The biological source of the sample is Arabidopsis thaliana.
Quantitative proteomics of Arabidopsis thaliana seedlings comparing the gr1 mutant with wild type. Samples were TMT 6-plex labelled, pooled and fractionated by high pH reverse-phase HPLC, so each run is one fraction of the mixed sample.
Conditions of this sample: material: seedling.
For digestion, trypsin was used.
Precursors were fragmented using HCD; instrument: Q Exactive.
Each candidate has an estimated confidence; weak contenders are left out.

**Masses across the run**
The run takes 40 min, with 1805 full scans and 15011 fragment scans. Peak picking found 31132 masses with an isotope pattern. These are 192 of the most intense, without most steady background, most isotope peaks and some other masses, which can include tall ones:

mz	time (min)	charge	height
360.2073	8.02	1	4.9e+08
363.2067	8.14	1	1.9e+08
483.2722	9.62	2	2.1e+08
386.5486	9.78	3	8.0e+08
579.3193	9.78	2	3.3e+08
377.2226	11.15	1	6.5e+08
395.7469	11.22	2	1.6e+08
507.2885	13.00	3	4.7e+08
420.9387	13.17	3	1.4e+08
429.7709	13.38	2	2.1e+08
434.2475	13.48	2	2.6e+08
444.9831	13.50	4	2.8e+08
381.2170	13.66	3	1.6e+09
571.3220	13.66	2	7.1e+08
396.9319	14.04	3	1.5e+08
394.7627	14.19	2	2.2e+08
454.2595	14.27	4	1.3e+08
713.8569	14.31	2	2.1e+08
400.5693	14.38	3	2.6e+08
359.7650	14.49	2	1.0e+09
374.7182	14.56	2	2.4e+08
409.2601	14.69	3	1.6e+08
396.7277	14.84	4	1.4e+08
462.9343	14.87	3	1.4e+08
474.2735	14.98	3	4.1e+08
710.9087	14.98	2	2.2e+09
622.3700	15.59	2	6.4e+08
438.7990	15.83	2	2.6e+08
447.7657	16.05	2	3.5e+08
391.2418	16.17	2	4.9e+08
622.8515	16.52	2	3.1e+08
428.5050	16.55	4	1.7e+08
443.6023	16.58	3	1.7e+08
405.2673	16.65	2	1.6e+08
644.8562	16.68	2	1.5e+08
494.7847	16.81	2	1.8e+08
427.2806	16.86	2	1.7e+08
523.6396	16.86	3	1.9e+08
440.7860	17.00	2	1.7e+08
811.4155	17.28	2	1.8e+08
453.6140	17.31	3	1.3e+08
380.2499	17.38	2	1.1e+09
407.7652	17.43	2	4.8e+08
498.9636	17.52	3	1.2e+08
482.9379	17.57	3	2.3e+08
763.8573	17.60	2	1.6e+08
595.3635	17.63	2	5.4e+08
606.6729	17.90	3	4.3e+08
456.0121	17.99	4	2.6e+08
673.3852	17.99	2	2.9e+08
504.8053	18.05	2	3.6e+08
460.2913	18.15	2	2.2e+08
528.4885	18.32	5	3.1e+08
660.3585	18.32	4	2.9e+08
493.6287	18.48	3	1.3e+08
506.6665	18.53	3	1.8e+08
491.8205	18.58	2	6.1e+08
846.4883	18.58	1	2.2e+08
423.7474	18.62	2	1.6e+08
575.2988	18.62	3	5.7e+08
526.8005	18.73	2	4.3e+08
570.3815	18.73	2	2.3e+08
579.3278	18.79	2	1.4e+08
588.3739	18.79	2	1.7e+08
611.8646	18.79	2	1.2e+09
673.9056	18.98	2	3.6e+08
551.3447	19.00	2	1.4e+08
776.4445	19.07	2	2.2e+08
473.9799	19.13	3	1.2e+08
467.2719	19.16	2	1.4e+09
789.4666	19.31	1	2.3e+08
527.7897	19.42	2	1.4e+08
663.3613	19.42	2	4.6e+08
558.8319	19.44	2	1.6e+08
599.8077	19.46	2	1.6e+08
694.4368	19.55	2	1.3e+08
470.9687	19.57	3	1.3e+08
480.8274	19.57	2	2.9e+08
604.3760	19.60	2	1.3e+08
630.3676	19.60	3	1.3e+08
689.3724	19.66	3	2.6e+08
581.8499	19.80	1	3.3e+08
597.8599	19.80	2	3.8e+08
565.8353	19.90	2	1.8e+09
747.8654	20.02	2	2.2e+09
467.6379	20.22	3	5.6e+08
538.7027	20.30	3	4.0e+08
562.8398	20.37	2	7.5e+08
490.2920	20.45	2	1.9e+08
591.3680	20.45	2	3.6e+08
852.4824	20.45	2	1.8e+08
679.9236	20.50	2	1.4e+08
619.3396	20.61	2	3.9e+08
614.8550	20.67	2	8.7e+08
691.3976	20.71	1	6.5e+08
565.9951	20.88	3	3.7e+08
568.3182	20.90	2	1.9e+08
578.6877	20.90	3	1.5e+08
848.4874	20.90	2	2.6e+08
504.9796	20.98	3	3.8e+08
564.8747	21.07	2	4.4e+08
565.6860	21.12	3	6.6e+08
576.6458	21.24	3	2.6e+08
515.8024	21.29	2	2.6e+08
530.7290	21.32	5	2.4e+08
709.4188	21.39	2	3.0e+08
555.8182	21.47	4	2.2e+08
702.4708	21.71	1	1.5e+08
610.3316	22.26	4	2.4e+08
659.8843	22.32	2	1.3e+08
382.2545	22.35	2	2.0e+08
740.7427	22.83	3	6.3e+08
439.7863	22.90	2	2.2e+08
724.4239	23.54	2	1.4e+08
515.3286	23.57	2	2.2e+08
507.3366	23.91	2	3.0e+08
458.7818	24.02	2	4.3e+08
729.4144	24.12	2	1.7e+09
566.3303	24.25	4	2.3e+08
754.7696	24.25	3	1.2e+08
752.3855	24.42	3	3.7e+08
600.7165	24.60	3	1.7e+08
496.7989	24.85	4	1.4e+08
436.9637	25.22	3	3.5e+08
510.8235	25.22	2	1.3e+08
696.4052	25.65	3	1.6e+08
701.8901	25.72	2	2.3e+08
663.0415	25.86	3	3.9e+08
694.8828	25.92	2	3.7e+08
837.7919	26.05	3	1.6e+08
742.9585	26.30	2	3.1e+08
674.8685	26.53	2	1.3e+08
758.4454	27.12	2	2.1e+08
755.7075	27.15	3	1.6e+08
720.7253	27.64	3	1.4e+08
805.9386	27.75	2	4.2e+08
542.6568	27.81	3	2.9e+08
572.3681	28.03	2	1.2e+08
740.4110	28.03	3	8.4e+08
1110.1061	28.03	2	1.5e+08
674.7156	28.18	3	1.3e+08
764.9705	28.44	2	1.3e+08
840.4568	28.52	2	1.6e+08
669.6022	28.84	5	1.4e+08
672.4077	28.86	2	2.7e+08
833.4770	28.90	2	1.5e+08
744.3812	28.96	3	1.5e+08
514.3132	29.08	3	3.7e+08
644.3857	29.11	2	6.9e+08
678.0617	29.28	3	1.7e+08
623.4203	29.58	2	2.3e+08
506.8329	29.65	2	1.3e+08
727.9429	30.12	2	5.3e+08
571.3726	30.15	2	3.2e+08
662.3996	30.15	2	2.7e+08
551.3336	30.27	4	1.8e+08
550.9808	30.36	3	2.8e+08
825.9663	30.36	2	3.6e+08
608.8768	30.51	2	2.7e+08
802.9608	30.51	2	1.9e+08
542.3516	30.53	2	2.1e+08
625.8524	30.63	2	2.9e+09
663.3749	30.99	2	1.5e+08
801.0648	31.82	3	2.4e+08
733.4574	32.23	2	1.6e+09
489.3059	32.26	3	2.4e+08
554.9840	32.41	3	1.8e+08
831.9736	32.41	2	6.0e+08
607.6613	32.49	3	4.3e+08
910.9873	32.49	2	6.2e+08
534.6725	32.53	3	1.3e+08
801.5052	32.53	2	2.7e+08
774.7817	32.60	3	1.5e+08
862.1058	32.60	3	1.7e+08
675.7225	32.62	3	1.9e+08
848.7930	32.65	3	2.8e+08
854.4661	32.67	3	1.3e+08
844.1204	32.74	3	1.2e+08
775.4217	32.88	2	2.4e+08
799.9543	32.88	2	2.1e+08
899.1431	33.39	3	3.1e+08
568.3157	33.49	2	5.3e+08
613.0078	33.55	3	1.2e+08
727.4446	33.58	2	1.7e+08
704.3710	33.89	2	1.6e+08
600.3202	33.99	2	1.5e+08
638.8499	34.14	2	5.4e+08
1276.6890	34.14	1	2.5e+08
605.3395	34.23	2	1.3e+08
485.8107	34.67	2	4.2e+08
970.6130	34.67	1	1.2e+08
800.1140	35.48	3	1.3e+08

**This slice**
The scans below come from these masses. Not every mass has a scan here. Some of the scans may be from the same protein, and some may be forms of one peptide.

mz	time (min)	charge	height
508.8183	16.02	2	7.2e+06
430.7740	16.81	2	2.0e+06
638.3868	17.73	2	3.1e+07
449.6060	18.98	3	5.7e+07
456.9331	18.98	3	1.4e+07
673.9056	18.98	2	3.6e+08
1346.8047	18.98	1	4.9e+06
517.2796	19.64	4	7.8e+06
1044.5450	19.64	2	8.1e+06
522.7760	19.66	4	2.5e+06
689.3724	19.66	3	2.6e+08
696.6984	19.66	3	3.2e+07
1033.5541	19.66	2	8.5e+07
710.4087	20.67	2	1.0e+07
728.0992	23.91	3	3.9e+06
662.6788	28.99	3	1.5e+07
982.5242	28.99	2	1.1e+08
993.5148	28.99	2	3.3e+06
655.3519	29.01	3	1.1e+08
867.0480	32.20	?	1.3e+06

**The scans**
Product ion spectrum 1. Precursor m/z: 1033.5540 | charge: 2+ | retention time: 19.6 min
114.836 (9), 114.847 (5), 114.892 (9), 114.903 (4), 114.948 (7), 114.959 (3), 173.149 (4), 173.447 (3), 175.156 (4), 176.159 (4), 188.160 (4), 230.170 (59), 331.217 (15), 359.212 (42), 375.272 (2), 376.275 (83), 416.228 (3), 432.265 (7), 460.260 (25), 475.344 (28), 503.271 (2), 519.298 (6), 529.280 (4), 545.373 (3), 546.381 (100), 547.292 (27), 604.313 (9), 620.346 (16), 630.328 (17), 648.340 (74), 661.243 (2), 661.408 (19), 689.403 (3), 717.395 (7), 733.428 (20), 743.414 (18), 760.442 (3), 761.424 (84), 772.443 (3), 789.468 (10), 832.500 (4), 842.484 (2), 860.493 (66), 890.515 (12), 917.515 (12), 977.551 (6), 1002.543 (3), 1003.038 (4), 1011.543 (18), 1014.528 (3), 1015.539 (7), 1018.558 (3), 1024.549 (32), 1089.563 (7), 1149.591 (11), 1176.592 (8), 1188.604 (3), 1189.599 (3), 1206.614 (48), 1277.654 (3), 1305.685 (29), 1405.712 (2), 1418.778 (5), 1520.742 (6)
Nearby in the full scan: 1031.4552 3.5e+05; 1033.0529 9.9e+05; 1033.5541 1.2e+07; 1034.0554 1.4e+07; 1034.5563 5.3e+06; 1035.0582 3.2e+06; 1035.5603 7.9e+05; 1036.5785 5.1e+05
Putative IDs:
* [+229.1629]-ETSTIVGDGSTQDAVK[+229.1629] (confidence 0.99)
Assigned peaks:
y1 376.275
y2 475.344
y3 546.381
y4 661.408
y5 789.468
y6 890.515
y7 977.551
y9 1149.591
y10 1206.614
y11 1305.685
y12 1418.778
b1 359.212
b2 460.260
b3 547.292
b4 648.340
b5 761.424
b6 860.493
b7 917.515
b9 1089.563
b10 1176.592
b11 1277.654
b12 1405.712
y5-17 772.443
y10-18 1188.604
y10-17 1189.599
b3-18 529.280
b4-18 630.328
b5-18 743.414
b6-18 842.484
b8-18 1014.528
a1 331.217
a2 432.265
a3 519.298
a4 620.346
a5 733.428
a6 832.500
prec-18^2+ 1024.549
whole tag 230.170

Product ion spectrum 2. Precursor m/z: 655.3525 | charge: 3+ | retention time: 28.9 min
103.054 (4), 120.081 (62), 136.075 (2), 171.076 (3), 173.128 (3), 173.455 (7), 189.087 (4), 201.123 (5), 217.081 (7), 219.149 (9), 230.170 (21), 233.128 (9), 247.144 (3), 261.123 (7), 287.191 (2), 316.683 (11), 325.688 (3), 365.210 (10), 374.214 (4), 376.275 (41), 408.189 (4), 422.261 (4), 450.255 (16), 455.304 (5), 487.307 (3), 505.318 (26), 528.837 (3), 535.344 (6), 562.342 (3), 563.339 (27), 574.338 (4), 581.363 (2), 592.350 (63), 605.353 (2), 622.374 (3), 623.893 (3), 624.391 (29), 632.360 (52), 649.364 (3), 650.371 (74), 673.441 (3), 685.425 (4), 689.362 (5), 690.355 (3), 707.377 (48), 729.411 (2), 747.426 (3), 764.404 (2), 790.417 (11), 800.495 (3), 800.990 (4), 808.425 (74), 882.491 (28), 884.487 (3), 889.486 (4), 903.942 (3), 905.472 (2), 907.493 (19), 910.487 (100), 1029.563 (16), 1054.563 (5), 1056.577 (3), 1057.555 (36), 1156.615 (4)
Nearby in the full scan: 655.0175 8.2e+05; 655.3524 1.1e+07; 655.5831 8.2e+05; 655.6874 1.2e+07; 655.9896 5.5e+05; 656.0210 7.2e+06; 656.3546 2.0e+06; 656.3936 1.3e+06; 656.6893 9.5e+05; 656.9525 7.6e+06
Putative IDs:
* [+229.1629]-GYISPYFVTDSEK[+229.1629] (confidence 0.99)
Assigned peaks:
y1 376.275
y2 505.318
y3 592.350
y4 707.377
y5 808.425
y6 907.493
y7 1054.563
b1 287.191
b2 450.255
b3 563.339
b4 650.371
b5 747.426
b6 910.487
b7 1057.555
b8 1156.615
y2-18 487.307
y3-18 574.338
y4-18 689.362
y4-17 690.355
y5-18 790.417
y6-18 889.486
b4-18 632.360
b5-18 729.411
a2 422.261
a3 535.344
a4 622.374
a6 882.491
a7 1029.563
internal IS-28 173.128
internal TD-28 189.087
internal IS 201.123
internal TD 217.081
internal FV-28 219.149
internal PY-28 233.128
internal FV 247.144
internal PY 261.123
internal PYF 408.189
imm. F 120.081
imm. Y 136.075
whole tag 230.170

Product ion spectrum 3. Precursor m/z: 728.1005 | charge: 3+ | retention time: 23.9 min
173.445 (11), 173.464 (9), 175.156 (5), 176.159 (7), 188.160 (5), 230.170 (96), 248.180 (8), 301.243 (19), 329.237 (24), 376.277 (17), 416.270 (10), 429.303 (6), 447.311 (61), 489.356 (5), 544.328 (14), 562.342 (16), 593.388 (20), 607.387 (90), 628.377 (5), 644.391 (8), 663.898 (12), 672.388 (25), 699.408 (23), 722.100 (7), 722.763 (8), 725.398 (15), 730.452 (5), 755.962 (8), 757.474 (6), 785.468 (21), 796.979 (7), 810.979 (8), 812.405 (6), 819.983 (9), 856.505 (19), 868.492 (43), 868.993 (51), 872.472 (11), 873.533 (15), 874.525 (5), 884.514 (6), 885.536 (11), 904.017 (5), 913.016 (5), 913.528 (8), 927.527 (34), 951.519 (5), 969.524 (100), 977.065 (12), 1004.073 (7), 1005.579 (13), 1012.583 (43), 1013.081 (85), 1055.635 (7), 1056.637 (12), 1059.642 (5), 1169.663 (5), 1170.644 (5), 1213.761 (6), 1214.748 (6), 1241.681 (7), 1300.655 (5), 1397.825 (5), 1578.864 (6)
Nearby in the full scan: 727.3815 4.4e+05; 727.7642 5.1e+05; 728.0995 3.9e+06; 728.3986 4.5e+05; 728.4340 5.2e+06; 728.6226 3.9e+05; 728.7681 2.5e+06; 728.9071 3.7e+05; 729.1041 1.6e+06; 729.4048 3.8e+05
Putative IDs:
* [+229.1629]-VSQQIAK[+229.1629]PFYDAK[+229.1629] (confidence 0.99)
Assigned peaks:
y1 376.277
y2 447.311
y3 562.342
y4 725.398
y5 872.472
y6 969.524
y7^2+ 663.898
y8 1397.825
y8^2+ 699.408
y9^2+ 755.962
y10^2+ 819.983
y12^2+ 927.527
b1 329.237
b2 416.270
b3 544.328
b4 672.388
b5 785.468
b6 856.505
b7 1213.761
b7^2+ 607.387
b10^2+ 810.979
b11^2+ 868.492
b12^2+ 904.017
y2-18 429.303
y6-18 951.519
a1 301.243
a4 644.391
a5 757.474
prec-18^3+ 722.100
whole tag 230.170
b11^2+ isotope 868.993

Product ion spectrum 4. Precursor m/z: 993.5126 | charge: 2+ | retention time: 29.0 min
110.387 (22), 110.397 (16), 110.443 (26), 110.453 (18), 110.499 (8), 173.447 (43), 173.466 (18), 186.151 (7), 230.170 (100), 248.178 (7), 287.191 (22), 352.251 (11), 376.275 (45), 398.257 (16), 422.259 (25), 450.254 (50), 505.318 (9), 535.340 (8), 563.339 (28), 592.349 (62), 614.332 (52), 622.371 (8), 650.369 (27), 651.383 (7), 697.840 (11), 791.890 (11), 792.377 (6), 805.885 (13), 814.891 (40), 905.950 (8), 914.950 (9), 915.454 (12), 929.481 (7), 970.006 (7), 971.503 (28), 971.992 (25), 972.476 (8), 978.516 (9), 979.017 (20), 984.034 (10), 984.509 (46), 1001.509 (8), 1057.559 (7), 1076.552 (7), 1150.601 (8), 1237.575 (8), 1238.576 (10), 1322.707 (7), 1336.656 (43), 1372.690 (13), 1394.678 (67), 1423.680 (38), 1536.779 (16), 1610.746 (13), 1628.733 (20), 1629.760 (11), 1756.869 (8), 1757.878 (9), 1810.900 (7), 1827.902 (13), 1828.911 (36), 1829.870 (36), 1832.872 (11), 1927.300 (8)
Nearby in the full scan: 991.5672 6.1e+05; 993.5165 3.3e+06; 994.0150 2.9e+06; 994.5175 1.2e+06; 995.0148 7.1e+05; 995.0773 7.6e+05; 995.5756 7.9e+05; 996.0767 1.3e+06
Compared with scan 2, the neutral mass is about 21.97 Da heavier. Recurring here: scan 2's b1, b2, b3, b4, b7, y1, y2 and y3. Shifted by that mass: scan 2's y6 to 929.481, y7 to 1076.552.
Putative IDs:
* [+229.1629]-GYISPYFVTDSEK[+229.1629] and a sodium ion in place of a proton (+21.982 Da), position not fixed by the fragments (confidence 0.90)
Assigned peaks:
y1 376.275
y2 505.318
y3 592.349
y6 929.481
y7 1076.552
y9 1336.656
y10 1423.680
y11 1536.779
b1 287.191
b2 450.254
b3 563.339
b4 650.369
b7 1057.559
b10 1394.678
b12 1610.746
a2 422.259
a3 535.340
a4 622.371
prec-18^2+ 984.509
whole tag 230.170

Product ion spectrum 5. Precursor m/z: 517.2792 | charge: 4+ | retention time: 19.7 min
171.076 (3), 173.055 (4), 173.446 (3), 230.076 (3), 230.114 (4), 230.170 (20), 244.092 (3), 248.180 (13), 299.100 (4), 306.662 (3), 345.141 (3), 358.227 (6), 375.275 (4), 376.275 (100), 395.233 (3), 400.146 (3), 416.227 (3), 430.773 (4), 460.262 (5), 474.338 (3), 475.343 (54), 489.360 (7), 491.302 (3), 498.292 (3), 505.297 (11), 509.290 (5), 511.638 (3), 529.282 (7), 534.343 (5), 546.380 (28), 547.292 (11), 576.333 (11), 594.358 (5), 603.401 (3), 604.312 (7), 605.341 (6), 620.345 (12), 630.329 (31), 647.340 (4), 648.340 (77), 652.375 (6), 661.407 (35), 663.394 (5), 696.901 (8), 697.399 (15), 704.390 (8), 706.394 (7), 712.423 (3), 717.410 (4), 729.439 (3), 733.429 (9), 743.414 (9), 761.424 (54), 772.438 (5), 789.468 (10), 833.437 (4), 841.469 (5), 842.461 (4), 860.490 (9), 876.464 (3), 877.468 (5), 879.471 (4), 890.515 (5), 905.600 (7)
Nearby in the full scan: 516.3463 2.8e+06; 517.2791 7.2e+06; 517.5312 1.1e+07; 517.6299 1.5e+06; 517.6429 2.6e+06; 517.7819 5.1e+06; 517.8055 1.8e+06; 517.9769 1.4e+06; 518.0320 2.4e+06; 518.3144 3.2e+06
The same neutral mass as scan 1, at another charge and at about the same time. Shared peaks include scan 1's b5, b6, y1, y2, y3, y4, y5 and y6.
Putative IDs:
* [+229.1629]-ETSTIVGDGSTQDAVK[+229.1629] (confidence 0.99)
Assigned peaks:
y1 376.275
y2 475.343
y3 546.380
y4 661.407
y5 789.468
y5^2+ 395.233
y6 890.515
b2 460.262
b3 547.292
b4 648.340
b5 761.424
b6 860.490
y5-17 772.438
b3-18 529.282
b4-18 630.329
b5-18 743.414
a4 620.345
a5 733.429
internal GD 173.055
internal GDG 230.076
internal TQ 230.114
internal QD 244.092
internal TQD 345.141
whole tag 230.170

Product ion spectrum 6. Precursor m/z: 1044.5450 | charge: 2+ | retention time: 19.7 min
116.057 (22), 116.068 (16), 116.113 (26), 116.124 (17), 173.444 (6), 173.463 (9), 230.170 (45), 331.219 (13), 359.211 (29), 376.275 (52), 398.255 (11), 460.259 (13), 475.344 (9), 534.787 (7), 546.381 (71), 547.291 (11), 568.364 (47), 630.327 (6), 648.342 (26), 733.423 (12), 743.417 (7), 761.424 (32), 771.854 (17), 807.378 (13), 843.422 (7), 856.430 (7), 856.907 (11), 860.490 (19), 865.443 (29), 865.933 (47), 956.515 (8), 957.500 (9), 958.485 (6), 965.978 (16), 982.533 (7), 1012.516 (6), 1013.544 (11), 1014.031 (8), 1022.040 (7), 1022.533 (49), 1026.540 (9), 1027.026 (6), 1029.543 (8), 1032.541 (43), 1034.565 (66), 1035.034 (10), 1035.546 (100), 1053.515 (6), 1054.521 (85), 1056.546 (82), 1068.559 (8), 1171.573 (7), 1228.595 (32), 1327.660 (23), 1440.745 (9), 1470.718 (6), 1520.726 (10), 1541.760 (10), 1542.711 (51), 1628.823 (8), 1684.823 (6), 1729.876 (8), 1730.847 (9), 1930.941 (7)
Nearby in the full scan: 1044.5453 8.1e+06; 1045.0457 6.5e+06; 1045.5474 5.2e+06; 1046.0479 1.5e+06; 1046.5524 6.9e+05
Relative to scan 1, the neutral mass is about 21.98 Da heavier. Shared peaks include scan 1's b2, b3, b4, b5, b6, y1, y2 and y3. Moved by the same mass: that scan's y9 to 1171.573, y10 to 1228.595, y11 to 1327.660, y12 to 1440.745.
Putative IDs:
* [+229.1629]-ETSTIVGDGSTQDAVK[+229.1629] + a sodium ion in place of a proton (+21.982 Da) (site open) (confidence 0.90)
Assigned peaks:
y1 376.275
y2 475.344
y3 546.381
y8 1034.565
y9 1171.573
y10 1228.595
y11 1327.660
y12 1440.745
y14 1628.823
y15 1729.876
y15^2+ 865.443
b1 359.211
b2 460.259
b3 547.291
b4 648.342
b5 761.424
b6 860.490
b8 1054.521
b13 1542.711
y15-18^2+ 856.430
b4-18 630.327
b5-18 743.417
a1 331.219
a5 733.423
prec-18^2+ 1035.546
whole tag 230.170

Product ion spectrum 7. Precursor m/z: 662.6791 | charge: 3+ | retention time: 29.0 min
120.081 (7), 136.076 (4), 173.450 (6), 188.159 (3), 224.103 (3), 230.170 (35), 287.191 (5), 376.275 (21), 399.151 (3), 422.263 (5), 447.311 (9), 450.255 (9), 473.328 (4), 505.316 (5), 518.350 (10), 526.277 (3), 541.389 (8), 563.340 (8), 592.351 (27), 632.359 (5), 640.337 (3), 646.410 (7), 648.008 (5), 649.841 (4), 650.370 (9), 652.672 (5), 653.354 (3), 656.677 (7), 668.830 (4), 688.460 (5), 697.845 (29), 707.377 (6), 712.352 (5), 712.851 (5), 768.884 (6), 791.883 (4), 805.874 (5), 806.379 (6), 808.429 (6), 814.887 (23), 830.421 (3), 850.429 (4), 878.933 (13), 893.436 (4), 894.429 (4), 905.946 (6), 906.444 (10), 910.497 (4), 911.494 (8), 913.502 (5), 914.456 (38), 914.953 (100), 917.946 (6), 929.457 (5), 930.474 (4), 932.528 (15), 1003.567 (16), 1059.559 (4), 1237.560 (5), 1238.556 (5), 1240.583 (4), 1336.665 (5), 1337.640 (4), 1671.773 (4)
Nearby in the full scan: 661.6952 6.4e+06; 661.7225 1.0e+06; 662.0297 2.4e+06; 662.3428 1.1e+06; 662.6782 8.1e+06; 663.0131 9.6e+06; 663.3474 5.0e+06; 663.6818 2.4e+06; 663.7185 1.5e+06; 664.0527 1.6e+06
Same neutral mass as scan 4, in a different charge state and at about the same time. Shared peaks include scan 4's b1, b2, b3, b4, y1, y2, y3 and y9.
Putative IDs:
* [+229.1629]-GYISPYFVTDSEK[+229.1629] + a sodium ion in place of a proton (+21.982 Da) (site open) (confidence 0.90)
Assigned peaks:
y1 376.275
y2 505.316
y3 592.351
y5 830.421
y6 929.457
y9 1336.665
y9^2+ 668.830
y10^2+ 712.352
y11^2+ 768.884
y12^2+ 850.429
b1 287.191
b2 450.255
b3 563.340
b4 650.370
b6 910.497
b4-18 632.359
a2 422.263
prec-18^3+ 656.677
imm. F 120.081
imm. Y 136.076
whole tag 230.170
y10^2+ isotope 712.851

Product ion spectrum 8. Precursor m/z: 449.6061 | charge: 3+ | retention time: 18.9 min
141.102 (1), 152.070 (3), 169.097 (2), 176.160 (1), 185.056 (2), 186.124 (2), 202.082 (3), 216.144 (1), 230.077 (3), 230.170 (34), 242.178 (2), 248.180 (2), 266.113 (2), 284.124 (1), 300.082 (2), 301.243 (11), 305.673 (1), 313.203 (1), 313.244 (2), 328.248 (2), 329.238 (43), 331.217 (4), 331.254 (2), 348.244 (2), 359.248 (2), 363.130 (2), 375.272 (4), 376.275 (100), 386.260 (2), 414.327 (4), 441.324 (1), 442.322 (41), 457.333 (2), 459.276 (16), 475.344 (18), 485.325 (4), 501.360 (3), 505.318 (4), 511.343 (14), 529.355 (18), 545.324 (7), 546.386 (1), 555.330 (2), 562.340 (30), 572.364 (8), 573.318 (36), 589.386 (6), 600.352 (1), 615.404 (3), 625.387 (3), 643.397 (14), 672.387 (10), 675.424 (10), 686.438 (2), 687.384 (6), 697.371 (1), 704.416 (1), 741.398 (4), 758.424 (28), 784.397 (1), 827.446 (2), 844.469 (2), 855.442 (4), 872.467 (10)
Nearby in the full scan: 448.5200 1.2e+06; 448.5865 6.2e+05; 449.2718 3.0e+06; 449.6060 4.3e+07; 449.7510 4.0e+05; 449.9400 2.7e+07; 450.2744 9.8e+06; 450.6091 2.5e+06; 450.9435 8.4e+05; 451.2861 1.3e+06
Putative IDs:
* [+229.1629]-VLSNDNVK[+229.1629] (confidence 0.99)
Assigned peaks:
y1 376.275
y2 475.344
y3 589.386
y4 704.416
b1 329.238
b2 442.322
b3 529.355
b4 643.397
b5 758.424
b6 872.467
y1-17 359.248
y2-18 457.333
y3-17 572.364
y4-17 687.384
b3-18 511.343
b4-18 625.387
b5-17 741.398
b6-17 855.442
a1 301.243
a2 414.327
a3 501.360
a4 615.404
a6 844.469
internal SN 202.082
internal ND 230.077
whole tag 230.170

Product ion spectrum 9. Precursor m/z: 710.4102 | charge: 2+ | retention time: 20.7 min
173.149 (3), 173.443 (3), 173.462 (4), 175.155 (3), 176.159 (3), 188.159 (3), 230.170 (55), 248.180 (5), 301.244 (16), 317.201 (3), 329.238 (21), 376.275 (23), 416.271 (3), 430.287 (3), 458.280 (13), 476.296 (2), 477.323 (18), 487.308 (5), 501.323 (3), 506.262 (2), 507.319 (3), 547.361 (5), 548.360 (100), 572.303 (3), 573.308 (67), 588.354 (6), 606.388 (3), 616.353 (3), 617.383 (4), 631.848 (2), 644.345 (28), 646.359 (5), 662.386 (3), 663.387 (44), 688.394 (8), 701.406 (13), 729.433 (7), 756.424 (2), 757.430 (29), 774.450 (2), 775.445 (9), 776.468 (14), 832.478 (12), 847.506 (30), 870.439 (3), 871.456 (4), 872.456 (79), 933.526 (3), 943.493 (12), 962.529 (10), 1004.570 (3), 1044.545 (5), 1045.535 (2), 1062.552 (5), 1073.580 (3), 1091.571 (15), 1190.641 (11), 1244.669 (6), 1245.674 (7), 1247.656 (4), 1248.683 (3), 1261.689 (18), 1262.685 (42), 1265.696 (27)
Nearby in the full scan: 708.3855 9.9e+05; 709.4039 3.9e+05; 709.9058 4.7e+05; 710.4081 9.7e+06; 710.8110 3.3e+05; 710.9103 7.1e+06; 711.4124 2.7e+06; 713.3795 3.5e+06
Putative IDs:
* [+229.1629]-VEDALN[+0.9840]ATK[+229.1629] (confidence 0.99)
Assigned peaks:
y1 376.275
y2 477.323
y3 548.360
y4 663.387
y5 776.468
y6 847.506
y7 962.529
y8 1091.571
b1 329.238
b2 458.280
b3 573.308
b4 644.345
b5 757.430
b6 872.456
b7 943.493
b8 1044.545
y4-17 646.359
a1 301.244
a2 430.287
a4 616.353
a5 729.433
prec-18^2+ 701.406
whole tag 230.170

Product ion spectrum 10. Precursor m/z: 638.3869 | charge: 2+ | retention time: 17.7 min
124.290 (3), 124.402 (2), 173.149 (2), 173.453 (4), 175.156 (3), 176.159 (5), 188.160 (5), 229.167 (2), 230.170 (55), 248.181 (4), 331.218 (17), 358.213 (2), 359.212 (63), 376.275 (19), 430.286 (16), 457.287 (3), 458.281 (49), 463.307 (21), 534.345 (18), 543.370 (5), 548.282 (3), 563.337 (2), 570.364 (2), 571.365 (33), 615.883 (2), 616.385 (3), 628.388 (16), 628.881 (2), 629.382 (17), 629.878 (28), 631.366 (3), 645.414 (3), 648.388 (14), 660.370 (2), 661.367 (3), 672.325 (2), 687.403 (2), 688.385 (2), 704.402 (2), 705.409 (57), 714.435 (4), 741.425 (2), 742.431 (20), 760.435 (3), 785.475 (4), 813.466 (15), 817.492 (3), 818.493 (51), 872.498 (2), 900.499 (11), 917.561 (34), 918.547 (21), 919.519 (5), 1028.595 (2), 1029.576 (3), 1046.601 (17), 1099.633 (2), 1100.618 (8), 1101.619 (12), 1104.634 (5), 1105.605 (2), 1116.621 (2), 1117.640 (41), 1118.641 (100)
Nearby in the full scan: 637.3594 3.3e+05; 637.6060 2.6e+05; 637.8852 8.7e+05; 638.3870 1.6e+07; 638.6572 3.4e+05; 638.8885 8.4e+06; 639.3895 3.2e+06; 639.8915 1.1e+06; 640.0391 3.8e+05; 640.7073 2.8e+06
Putative IDs:
* [+229.1629]-EVLGNASK[+229.1629] (confidence 0.99)
Assigned peaks:
y1 376.275
y2 463.307
y3 534.345
y4 648.388
y5 705.409
y6 818.493
y7 917.561
b1 359.212
b2 458.281
b3 571.365
b4 628.388
b5 742.431
b6 813.466
b7 900.499
y4-17 631.366
y5-18 687.403
y5-17 688.385
a1 331.218
a2 430.286
a3 543.370
a5 714.435
a6 785.475
a7 872.498
prec-18^2+ 629.382
prec-17^2+ 629.878
whole tag 230.170

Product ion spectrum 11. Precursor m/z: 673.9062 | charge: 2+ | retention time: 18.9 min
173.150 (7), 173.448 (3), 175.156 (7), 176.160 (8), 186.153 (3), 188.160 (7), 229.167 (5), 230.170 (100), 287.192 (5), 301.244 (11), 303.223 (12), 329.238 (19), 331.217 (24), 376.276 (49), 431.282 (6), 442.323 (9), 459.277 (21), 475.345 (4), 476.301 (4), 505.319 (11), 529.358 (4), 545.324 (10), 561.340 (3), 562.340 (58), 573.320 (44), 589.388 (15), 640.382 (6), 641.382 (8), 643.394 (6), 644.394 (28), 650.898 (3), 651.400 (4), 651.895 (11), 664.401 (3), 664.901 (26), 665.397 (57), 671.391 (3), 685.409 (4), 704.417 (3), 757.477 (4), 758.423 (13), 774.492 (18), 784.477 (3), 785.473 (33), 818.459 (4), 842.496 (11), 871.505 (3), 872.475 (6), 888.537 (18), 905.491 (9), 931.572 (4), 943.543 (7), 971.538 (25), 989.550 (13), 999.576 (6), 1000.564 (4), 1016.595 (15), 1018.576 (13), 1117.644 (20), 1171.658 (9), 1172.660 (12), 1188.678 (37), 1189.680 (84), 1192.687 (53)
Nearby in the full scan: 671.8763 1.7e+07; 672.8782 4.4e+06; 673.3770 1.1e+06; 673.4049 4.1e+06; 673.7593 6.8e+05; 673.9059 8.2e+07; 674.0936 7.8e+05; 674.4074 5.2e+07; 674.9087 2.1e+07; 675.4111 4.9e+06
The same neutral mass as scan 8, in a different charge state and at about the same time. Shared peaks include that scan's b3, b4, b5, b6, y1, y2, y3 and y4.
Putative IDs:
* [+229.1629]-VLSNDNVK[+229.1629] (confidence 0.99)
Assigned peaks:
y1 376.276
y2 475.345
y3 589.388
y4 704.417
y5 818.459
y6 905.491
y7 1018.576
b1 329.238
b2 442.323
b3 529.358
b4 643.394
b5 758.423
b6 872.475
b7 971.538
y7-18 1000.564
a1 301.244
a7 943.543
prec-18^2+ 664.901
prec-17^2+ 665.397
whole tag 230.170

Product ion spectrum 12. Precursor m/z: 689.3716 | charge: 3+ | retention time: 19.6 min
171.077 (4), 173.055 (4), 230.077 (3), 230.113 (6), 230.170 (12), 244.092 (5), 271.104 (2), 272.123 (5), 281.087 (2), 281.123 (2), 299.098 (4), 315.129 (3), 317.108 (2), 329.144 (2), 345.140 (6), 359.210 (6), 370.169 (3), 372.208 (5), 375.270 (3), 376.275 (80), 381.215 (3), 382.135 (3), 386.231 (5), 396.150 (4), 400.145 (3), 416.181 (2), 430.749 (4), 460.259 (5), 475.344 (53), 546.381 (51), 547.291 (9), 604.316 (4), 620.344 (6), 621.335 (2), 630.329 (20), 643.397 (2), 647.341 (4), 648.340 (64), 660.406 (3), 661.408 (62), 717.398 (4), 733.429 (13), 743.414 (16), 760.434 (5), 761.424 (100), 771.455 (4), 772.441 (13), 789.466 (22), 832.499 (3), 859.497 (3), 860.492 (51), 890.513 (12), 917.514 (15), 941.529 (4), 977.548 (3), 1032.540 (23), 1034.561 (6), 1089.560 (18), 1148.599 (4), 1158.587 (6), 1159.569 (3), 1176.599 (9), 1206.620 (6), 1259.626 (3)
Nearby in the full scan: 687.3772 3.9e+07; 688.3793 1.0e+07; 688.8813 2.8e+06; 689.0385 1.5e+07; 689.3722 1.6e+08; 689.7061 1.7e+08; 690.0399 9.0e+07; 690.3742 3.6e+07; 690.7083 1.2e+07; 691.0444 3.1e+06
Same neutral mass as scan 1, at another charge and at about the same time. The peaks in common include scan 1's y1, y2, y3, y4, y5, y6, y7 and y10.
Putative IDs:
* [+229.1629]-ETSTIVGDGSTQDAVK[+229.1629] (confidence 0.99)
Assigned peaks:
y1 376.275
y2 475.344
y3 546.381
y4 661.408
y5 789.466
y6 890.513
y7 977.548
y8 1034.561
y10 1206.620
b1 359.210
b2 460.259
b3 547.291
b4 648.340
b5 761.424
b6 860.492
b7 917.514
b8 1032.540
b9 1089.560
b10 1176.599
y4-18 643.397
y5-18 771.455
y5-17 772.441
y5-18^2+ 386.231
b4-18 630.329
b5-18 743.414
b10-18 1158.587
b11-18 1259.626
a4 620.344
a5 733.429
a6 832.499
a10 1148.599
internal GD 173.055
internal GDG 230.077
internal TQ 230.113
internal QD 244.092
internal VGD 272.123
internal QDA 315.129
internal GDGS 317.108
internal VGDG 329.144
internal TQD 345.140
whole tag 230.170

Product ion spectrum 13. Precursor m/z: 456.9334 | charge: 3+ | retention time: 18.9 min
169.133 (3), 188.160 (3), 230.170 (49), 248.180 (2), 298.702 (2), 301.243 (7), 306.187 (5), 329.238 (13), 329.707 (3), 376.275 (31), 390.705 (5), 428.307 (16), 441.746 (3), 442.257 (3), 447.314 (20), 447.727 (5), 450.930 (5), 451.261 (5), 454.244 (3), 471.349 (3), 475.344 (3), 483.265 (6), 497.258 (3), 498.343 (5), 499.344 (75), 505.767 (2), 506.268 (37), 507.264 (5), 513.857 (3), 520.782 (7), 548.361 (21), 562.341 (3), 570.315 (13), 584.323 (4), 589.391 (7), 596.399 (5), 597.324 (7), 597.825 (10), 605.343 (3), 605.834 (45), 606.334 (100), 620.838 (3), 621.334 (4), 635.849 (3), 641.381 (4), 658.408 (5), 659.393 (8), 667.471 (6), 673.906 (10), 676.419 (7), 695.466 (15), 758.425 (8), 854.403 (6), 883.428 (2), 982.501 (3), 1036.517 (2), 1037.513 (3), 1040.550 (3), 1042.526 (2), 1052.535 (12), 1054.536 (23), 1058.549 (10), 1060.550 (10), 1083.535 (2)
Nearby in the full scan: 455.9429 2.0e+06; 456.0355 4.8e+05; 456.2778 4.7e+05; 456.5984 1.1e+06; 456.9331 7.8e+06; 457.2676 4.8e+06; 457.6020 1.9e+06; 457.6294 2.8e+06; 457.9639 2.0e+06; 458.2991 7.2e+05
Putative IDs:
* [+229.1629]-VLSNDNVK[+229.1629] with a sodium ion in place of a proton (+21.982 Da) (unlocalised) (confidence 0.40)
Assigned peaks:
y1 376.275
y2 475.344
y3 589.391
y7 1040.550
y7^2+ 520.782
b1 329.238
a1 301.243
prec-18^3+ 450.930
prec-17^3+ 451.261
whole tag 230.170

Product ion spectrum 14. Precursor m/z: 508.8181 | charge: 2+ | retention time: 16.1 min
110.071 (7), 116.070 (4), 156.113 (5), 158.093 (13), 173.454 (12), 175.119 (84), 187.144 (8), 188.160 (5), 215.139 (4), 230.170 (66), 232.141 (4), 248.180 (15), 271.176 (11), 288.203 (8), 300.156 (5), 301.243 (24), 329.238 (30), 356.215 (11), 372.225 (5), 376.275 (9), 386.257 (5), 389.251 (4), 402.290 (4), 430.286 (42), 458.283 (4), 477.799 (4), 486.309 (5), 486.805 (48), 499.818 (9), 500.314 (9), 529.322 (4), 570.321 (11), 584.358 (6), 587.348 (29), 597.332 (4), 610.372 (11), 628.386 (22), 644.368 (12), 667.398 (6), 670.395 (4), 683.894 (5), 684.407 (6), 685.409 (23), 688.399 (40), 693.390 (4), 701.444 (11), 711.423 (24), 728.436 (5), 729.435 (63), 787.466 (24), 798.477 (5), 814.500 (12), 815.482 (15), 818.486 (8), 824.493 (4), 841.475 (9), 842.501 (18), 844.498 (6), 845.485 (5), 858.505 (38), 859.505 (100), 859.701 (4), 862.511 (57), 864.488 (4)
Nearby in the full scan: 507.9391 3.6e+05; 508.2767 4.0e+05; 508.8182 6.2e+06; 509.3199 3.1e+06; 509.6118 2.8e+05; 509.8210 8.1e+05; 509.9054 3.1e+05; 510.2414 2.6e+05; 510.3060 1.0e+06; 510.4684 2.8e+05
Putative IDs:
* [+229.1629]-VTPTTIR (confidence 0.95)
Assigned peaks:
y1 175.119
y2 288.203
y3 389.251
y5 587.348
y6 688.399
b1 329.238
b2 430.286
b4 628.386
b5 729.435
y1-17 158.093
y2-17 271.176
y3-17 372.225
y5-17 570.321
y6-18 670.395
b4-18 610.372
b5-18 711.423
a1 301.243
a2 402.290
a5 701.444
prec-18^2+ 499.818
internal TI-28 187.144
internal TI 215.139
internal TPT 300.156
whole tag 230.170

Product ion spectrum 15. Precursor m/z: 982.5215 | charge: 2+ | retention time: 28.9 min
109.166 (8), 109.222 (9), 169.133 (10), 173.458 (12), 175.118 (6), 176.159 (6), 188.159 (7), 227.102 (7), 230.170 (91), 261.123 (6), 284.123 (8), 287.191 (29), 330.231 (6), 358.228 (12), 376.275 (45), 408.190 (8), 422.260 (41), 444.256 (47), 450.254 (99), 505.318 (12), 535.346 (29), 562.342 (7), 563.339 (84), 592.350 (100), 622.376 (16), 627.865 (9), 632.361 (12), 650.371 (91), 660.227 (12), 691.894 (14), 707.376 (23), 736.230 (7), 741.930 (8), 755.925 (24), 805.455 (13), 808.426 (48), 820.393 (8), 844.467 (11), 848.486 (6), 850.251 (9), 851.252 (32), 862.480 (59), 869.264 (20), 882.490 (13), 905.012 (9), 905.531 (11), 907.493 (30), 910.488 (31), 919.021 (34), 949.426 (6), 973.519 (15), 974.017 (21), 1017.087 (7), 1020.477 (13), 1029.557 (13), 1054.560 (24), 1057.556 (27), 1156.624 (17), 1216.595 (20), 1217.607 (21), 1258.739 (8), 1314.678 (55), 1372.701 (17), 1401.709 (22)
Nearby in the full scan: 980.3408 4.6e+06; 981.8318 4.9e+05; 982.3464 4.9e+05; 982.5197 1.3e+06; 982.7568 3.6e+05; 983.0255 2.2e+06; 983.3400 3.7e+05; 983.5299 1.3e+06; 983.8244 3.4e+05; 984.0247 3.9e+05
Same neutral mass as scan 2, in a different charge state and at about the same time. The peaks in common include scan 2's b8, y1, y2, y3, y4, y5, y6 and y7.
Putative IDs:
* [+229.1629]-GYISPYFVTDSEK[+229.1629] (confidence 0.99)
Assigned peaks:
y1 376.275
y2 505.318
y3 592.350
y4 707.376
y5 808.426
y6 907.493
y7 1054.560
y9 1314.678
y10 1401.709
b1 287.191
b2 450.254
b3 563.339
b4 650.371
b6 910.488
b7 1057.556
b8 1156.624
b10 1372.701
b4-18 632.361
a2 422.260
a3 535.346
a4 622.376
a6 882.490
a7 1029.557
prec-18^2+ 973.519
prec-17^2+ 974.017
internal PY 261.123
internal PYF 408.190
whole tag 230.170

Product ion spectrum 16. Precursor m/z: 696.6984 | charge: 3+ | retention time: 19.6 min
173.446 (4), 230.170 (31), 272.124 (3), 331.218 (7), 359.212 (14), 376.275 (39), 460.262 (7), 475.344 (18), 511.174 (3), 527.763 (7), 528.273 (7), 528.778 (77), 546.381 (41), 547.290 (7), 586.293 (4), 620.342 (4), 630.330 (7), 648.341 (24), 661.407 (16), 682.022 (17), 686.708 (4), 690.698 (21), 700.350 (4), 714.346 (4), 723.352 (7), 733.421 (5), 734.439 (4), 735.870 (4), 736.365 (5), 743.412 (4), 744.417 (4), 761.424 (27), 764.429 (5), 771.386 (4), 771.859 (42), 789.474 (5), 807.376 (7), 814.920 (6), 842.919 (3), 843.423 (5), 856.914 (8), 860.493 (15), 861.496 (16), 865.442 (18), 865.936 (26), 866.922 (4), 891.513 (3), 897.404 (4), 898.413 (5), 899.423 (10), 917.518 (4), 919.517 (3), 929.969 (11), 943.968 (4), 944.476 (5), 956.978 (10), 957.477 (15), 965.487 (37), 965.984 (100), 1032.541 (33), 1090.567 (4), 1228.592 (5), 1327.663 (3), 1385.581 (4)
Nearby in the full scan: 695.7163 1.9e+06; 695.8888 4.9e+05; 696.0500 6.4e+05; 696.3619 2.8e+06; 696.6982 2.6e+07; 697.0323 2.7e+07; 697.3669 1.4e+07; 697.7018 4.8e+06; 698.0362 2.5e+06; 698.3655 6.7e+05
Same neutral mass and time as scan 6, whose b4, b5, b6, y2, y3, y10, y11 and y15^2+ are here too. So it is probably the same peptide, although on its own this scan gives no match.
Putative IDs: unassigned

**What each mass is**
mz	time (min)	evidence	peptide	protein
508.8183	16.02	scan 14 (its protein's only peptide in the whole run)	[+229.1629]-VTPTTIR	THA2 (rests on one peptide)
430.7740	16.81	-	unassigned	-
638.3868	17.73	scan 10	[+229.1629]-EVLGNASK[+229.1629]	CPN60B1 (or a close relative)
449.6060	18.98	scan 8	[+229.1629]-VLSNDNVK[+229.1629]	CPN60B1
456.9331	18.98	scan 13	[+229.1629]-VLSNDNVK[+229.1629] with a sodium ion in place of a proton (+21.982 Da) (unlocalised) (only a guess)	CPN60B1, if the peptide is right
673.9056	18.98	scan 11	[+229.1629]-VLSNDNVK[+229.1629]	CPN60B1
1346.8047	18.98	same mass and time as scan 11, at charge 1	[+229.1629]-VLSNDNVK[+229.1629]	CPN60B1
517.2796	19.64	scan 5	[+229.1629]-ETSTIVGDGSTQDAVK[+229.1629]	CPN60B1
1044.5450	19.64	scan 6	[+229.1629]-ETSTIVGDGSTQDAVK[+229.1629] with a sodium ion in place of a proton (+21.982 Da); the site is not settled	CPN60B1
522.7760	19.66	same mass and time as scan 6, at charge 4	[+229.1629]-ETSTIVGDGSTQDAVK[+229.1629] and a sodium ion in place of a proton (+21.982 Da), position not fixed by the fragments	CPN60B1
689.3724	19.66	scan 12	[+229.1629]-ETSTIVGDGSTQDAVK[+229.1629]	CPN60B1
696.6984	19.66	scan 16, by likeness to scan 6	[+229.1629]-ETSTIVGDGSTQDAVK[+229.1629] with a sodium ion in place of a proton (+21.982 Da); the site is not settled	CPN60B1
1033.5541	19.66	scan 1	[+229.1629]-ETSTIVGDGSTQDAVK[+229.1629]	CPN60B1
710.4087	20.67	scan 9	[+229.1629]-VEDALN[+0.9840]ATK[+229.1629]	CPN60B1 (or a close relative)
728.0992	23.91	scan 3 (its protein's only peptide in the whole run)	[+229.1629]-VSQQIAK[+229.1629]PFYDAK[+229.1629]	HMGS (rests on one peptide)
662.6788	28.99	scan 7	[+229.1629]-GYISPYFVTDSEK[+229.1629] and a sodium ion in place of a proton (+21.982 Da), position not fixed by the fragments	CPN60B1 (or a close relative)
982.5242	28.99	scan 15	[+229.1629]-GYISPYFVTDSEK[+229.1629]	CPN60B1 (or a close relative)
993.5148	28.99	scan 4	[+229.1629]-GYISPYFVTDSEK[+229.1629] plus a sodium ion in place of a proton (+21.982 Da), site not determined	CPN60B1 (or a close relative)
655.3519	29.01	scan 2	[+229.1629]-GYISPYFVTDSEK[+229.1629]	CPN60B1 (or a close relative)
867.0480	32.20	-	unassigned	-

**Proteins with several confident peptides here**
- Scans 1, 2, 4, 5, 6, 7, 8, 9, 10, 11, 12 and 15: 5 peptides of Chaperonin 60 subunit beta 1, chloroplastic (CPN60B1, P21240). These scans cover residues 252-264, 369-376, 382-397, 450-458 and 525-532 of its 600 residues. 3 of the peptides could also come from a close relative. Scan 13 may belong here too.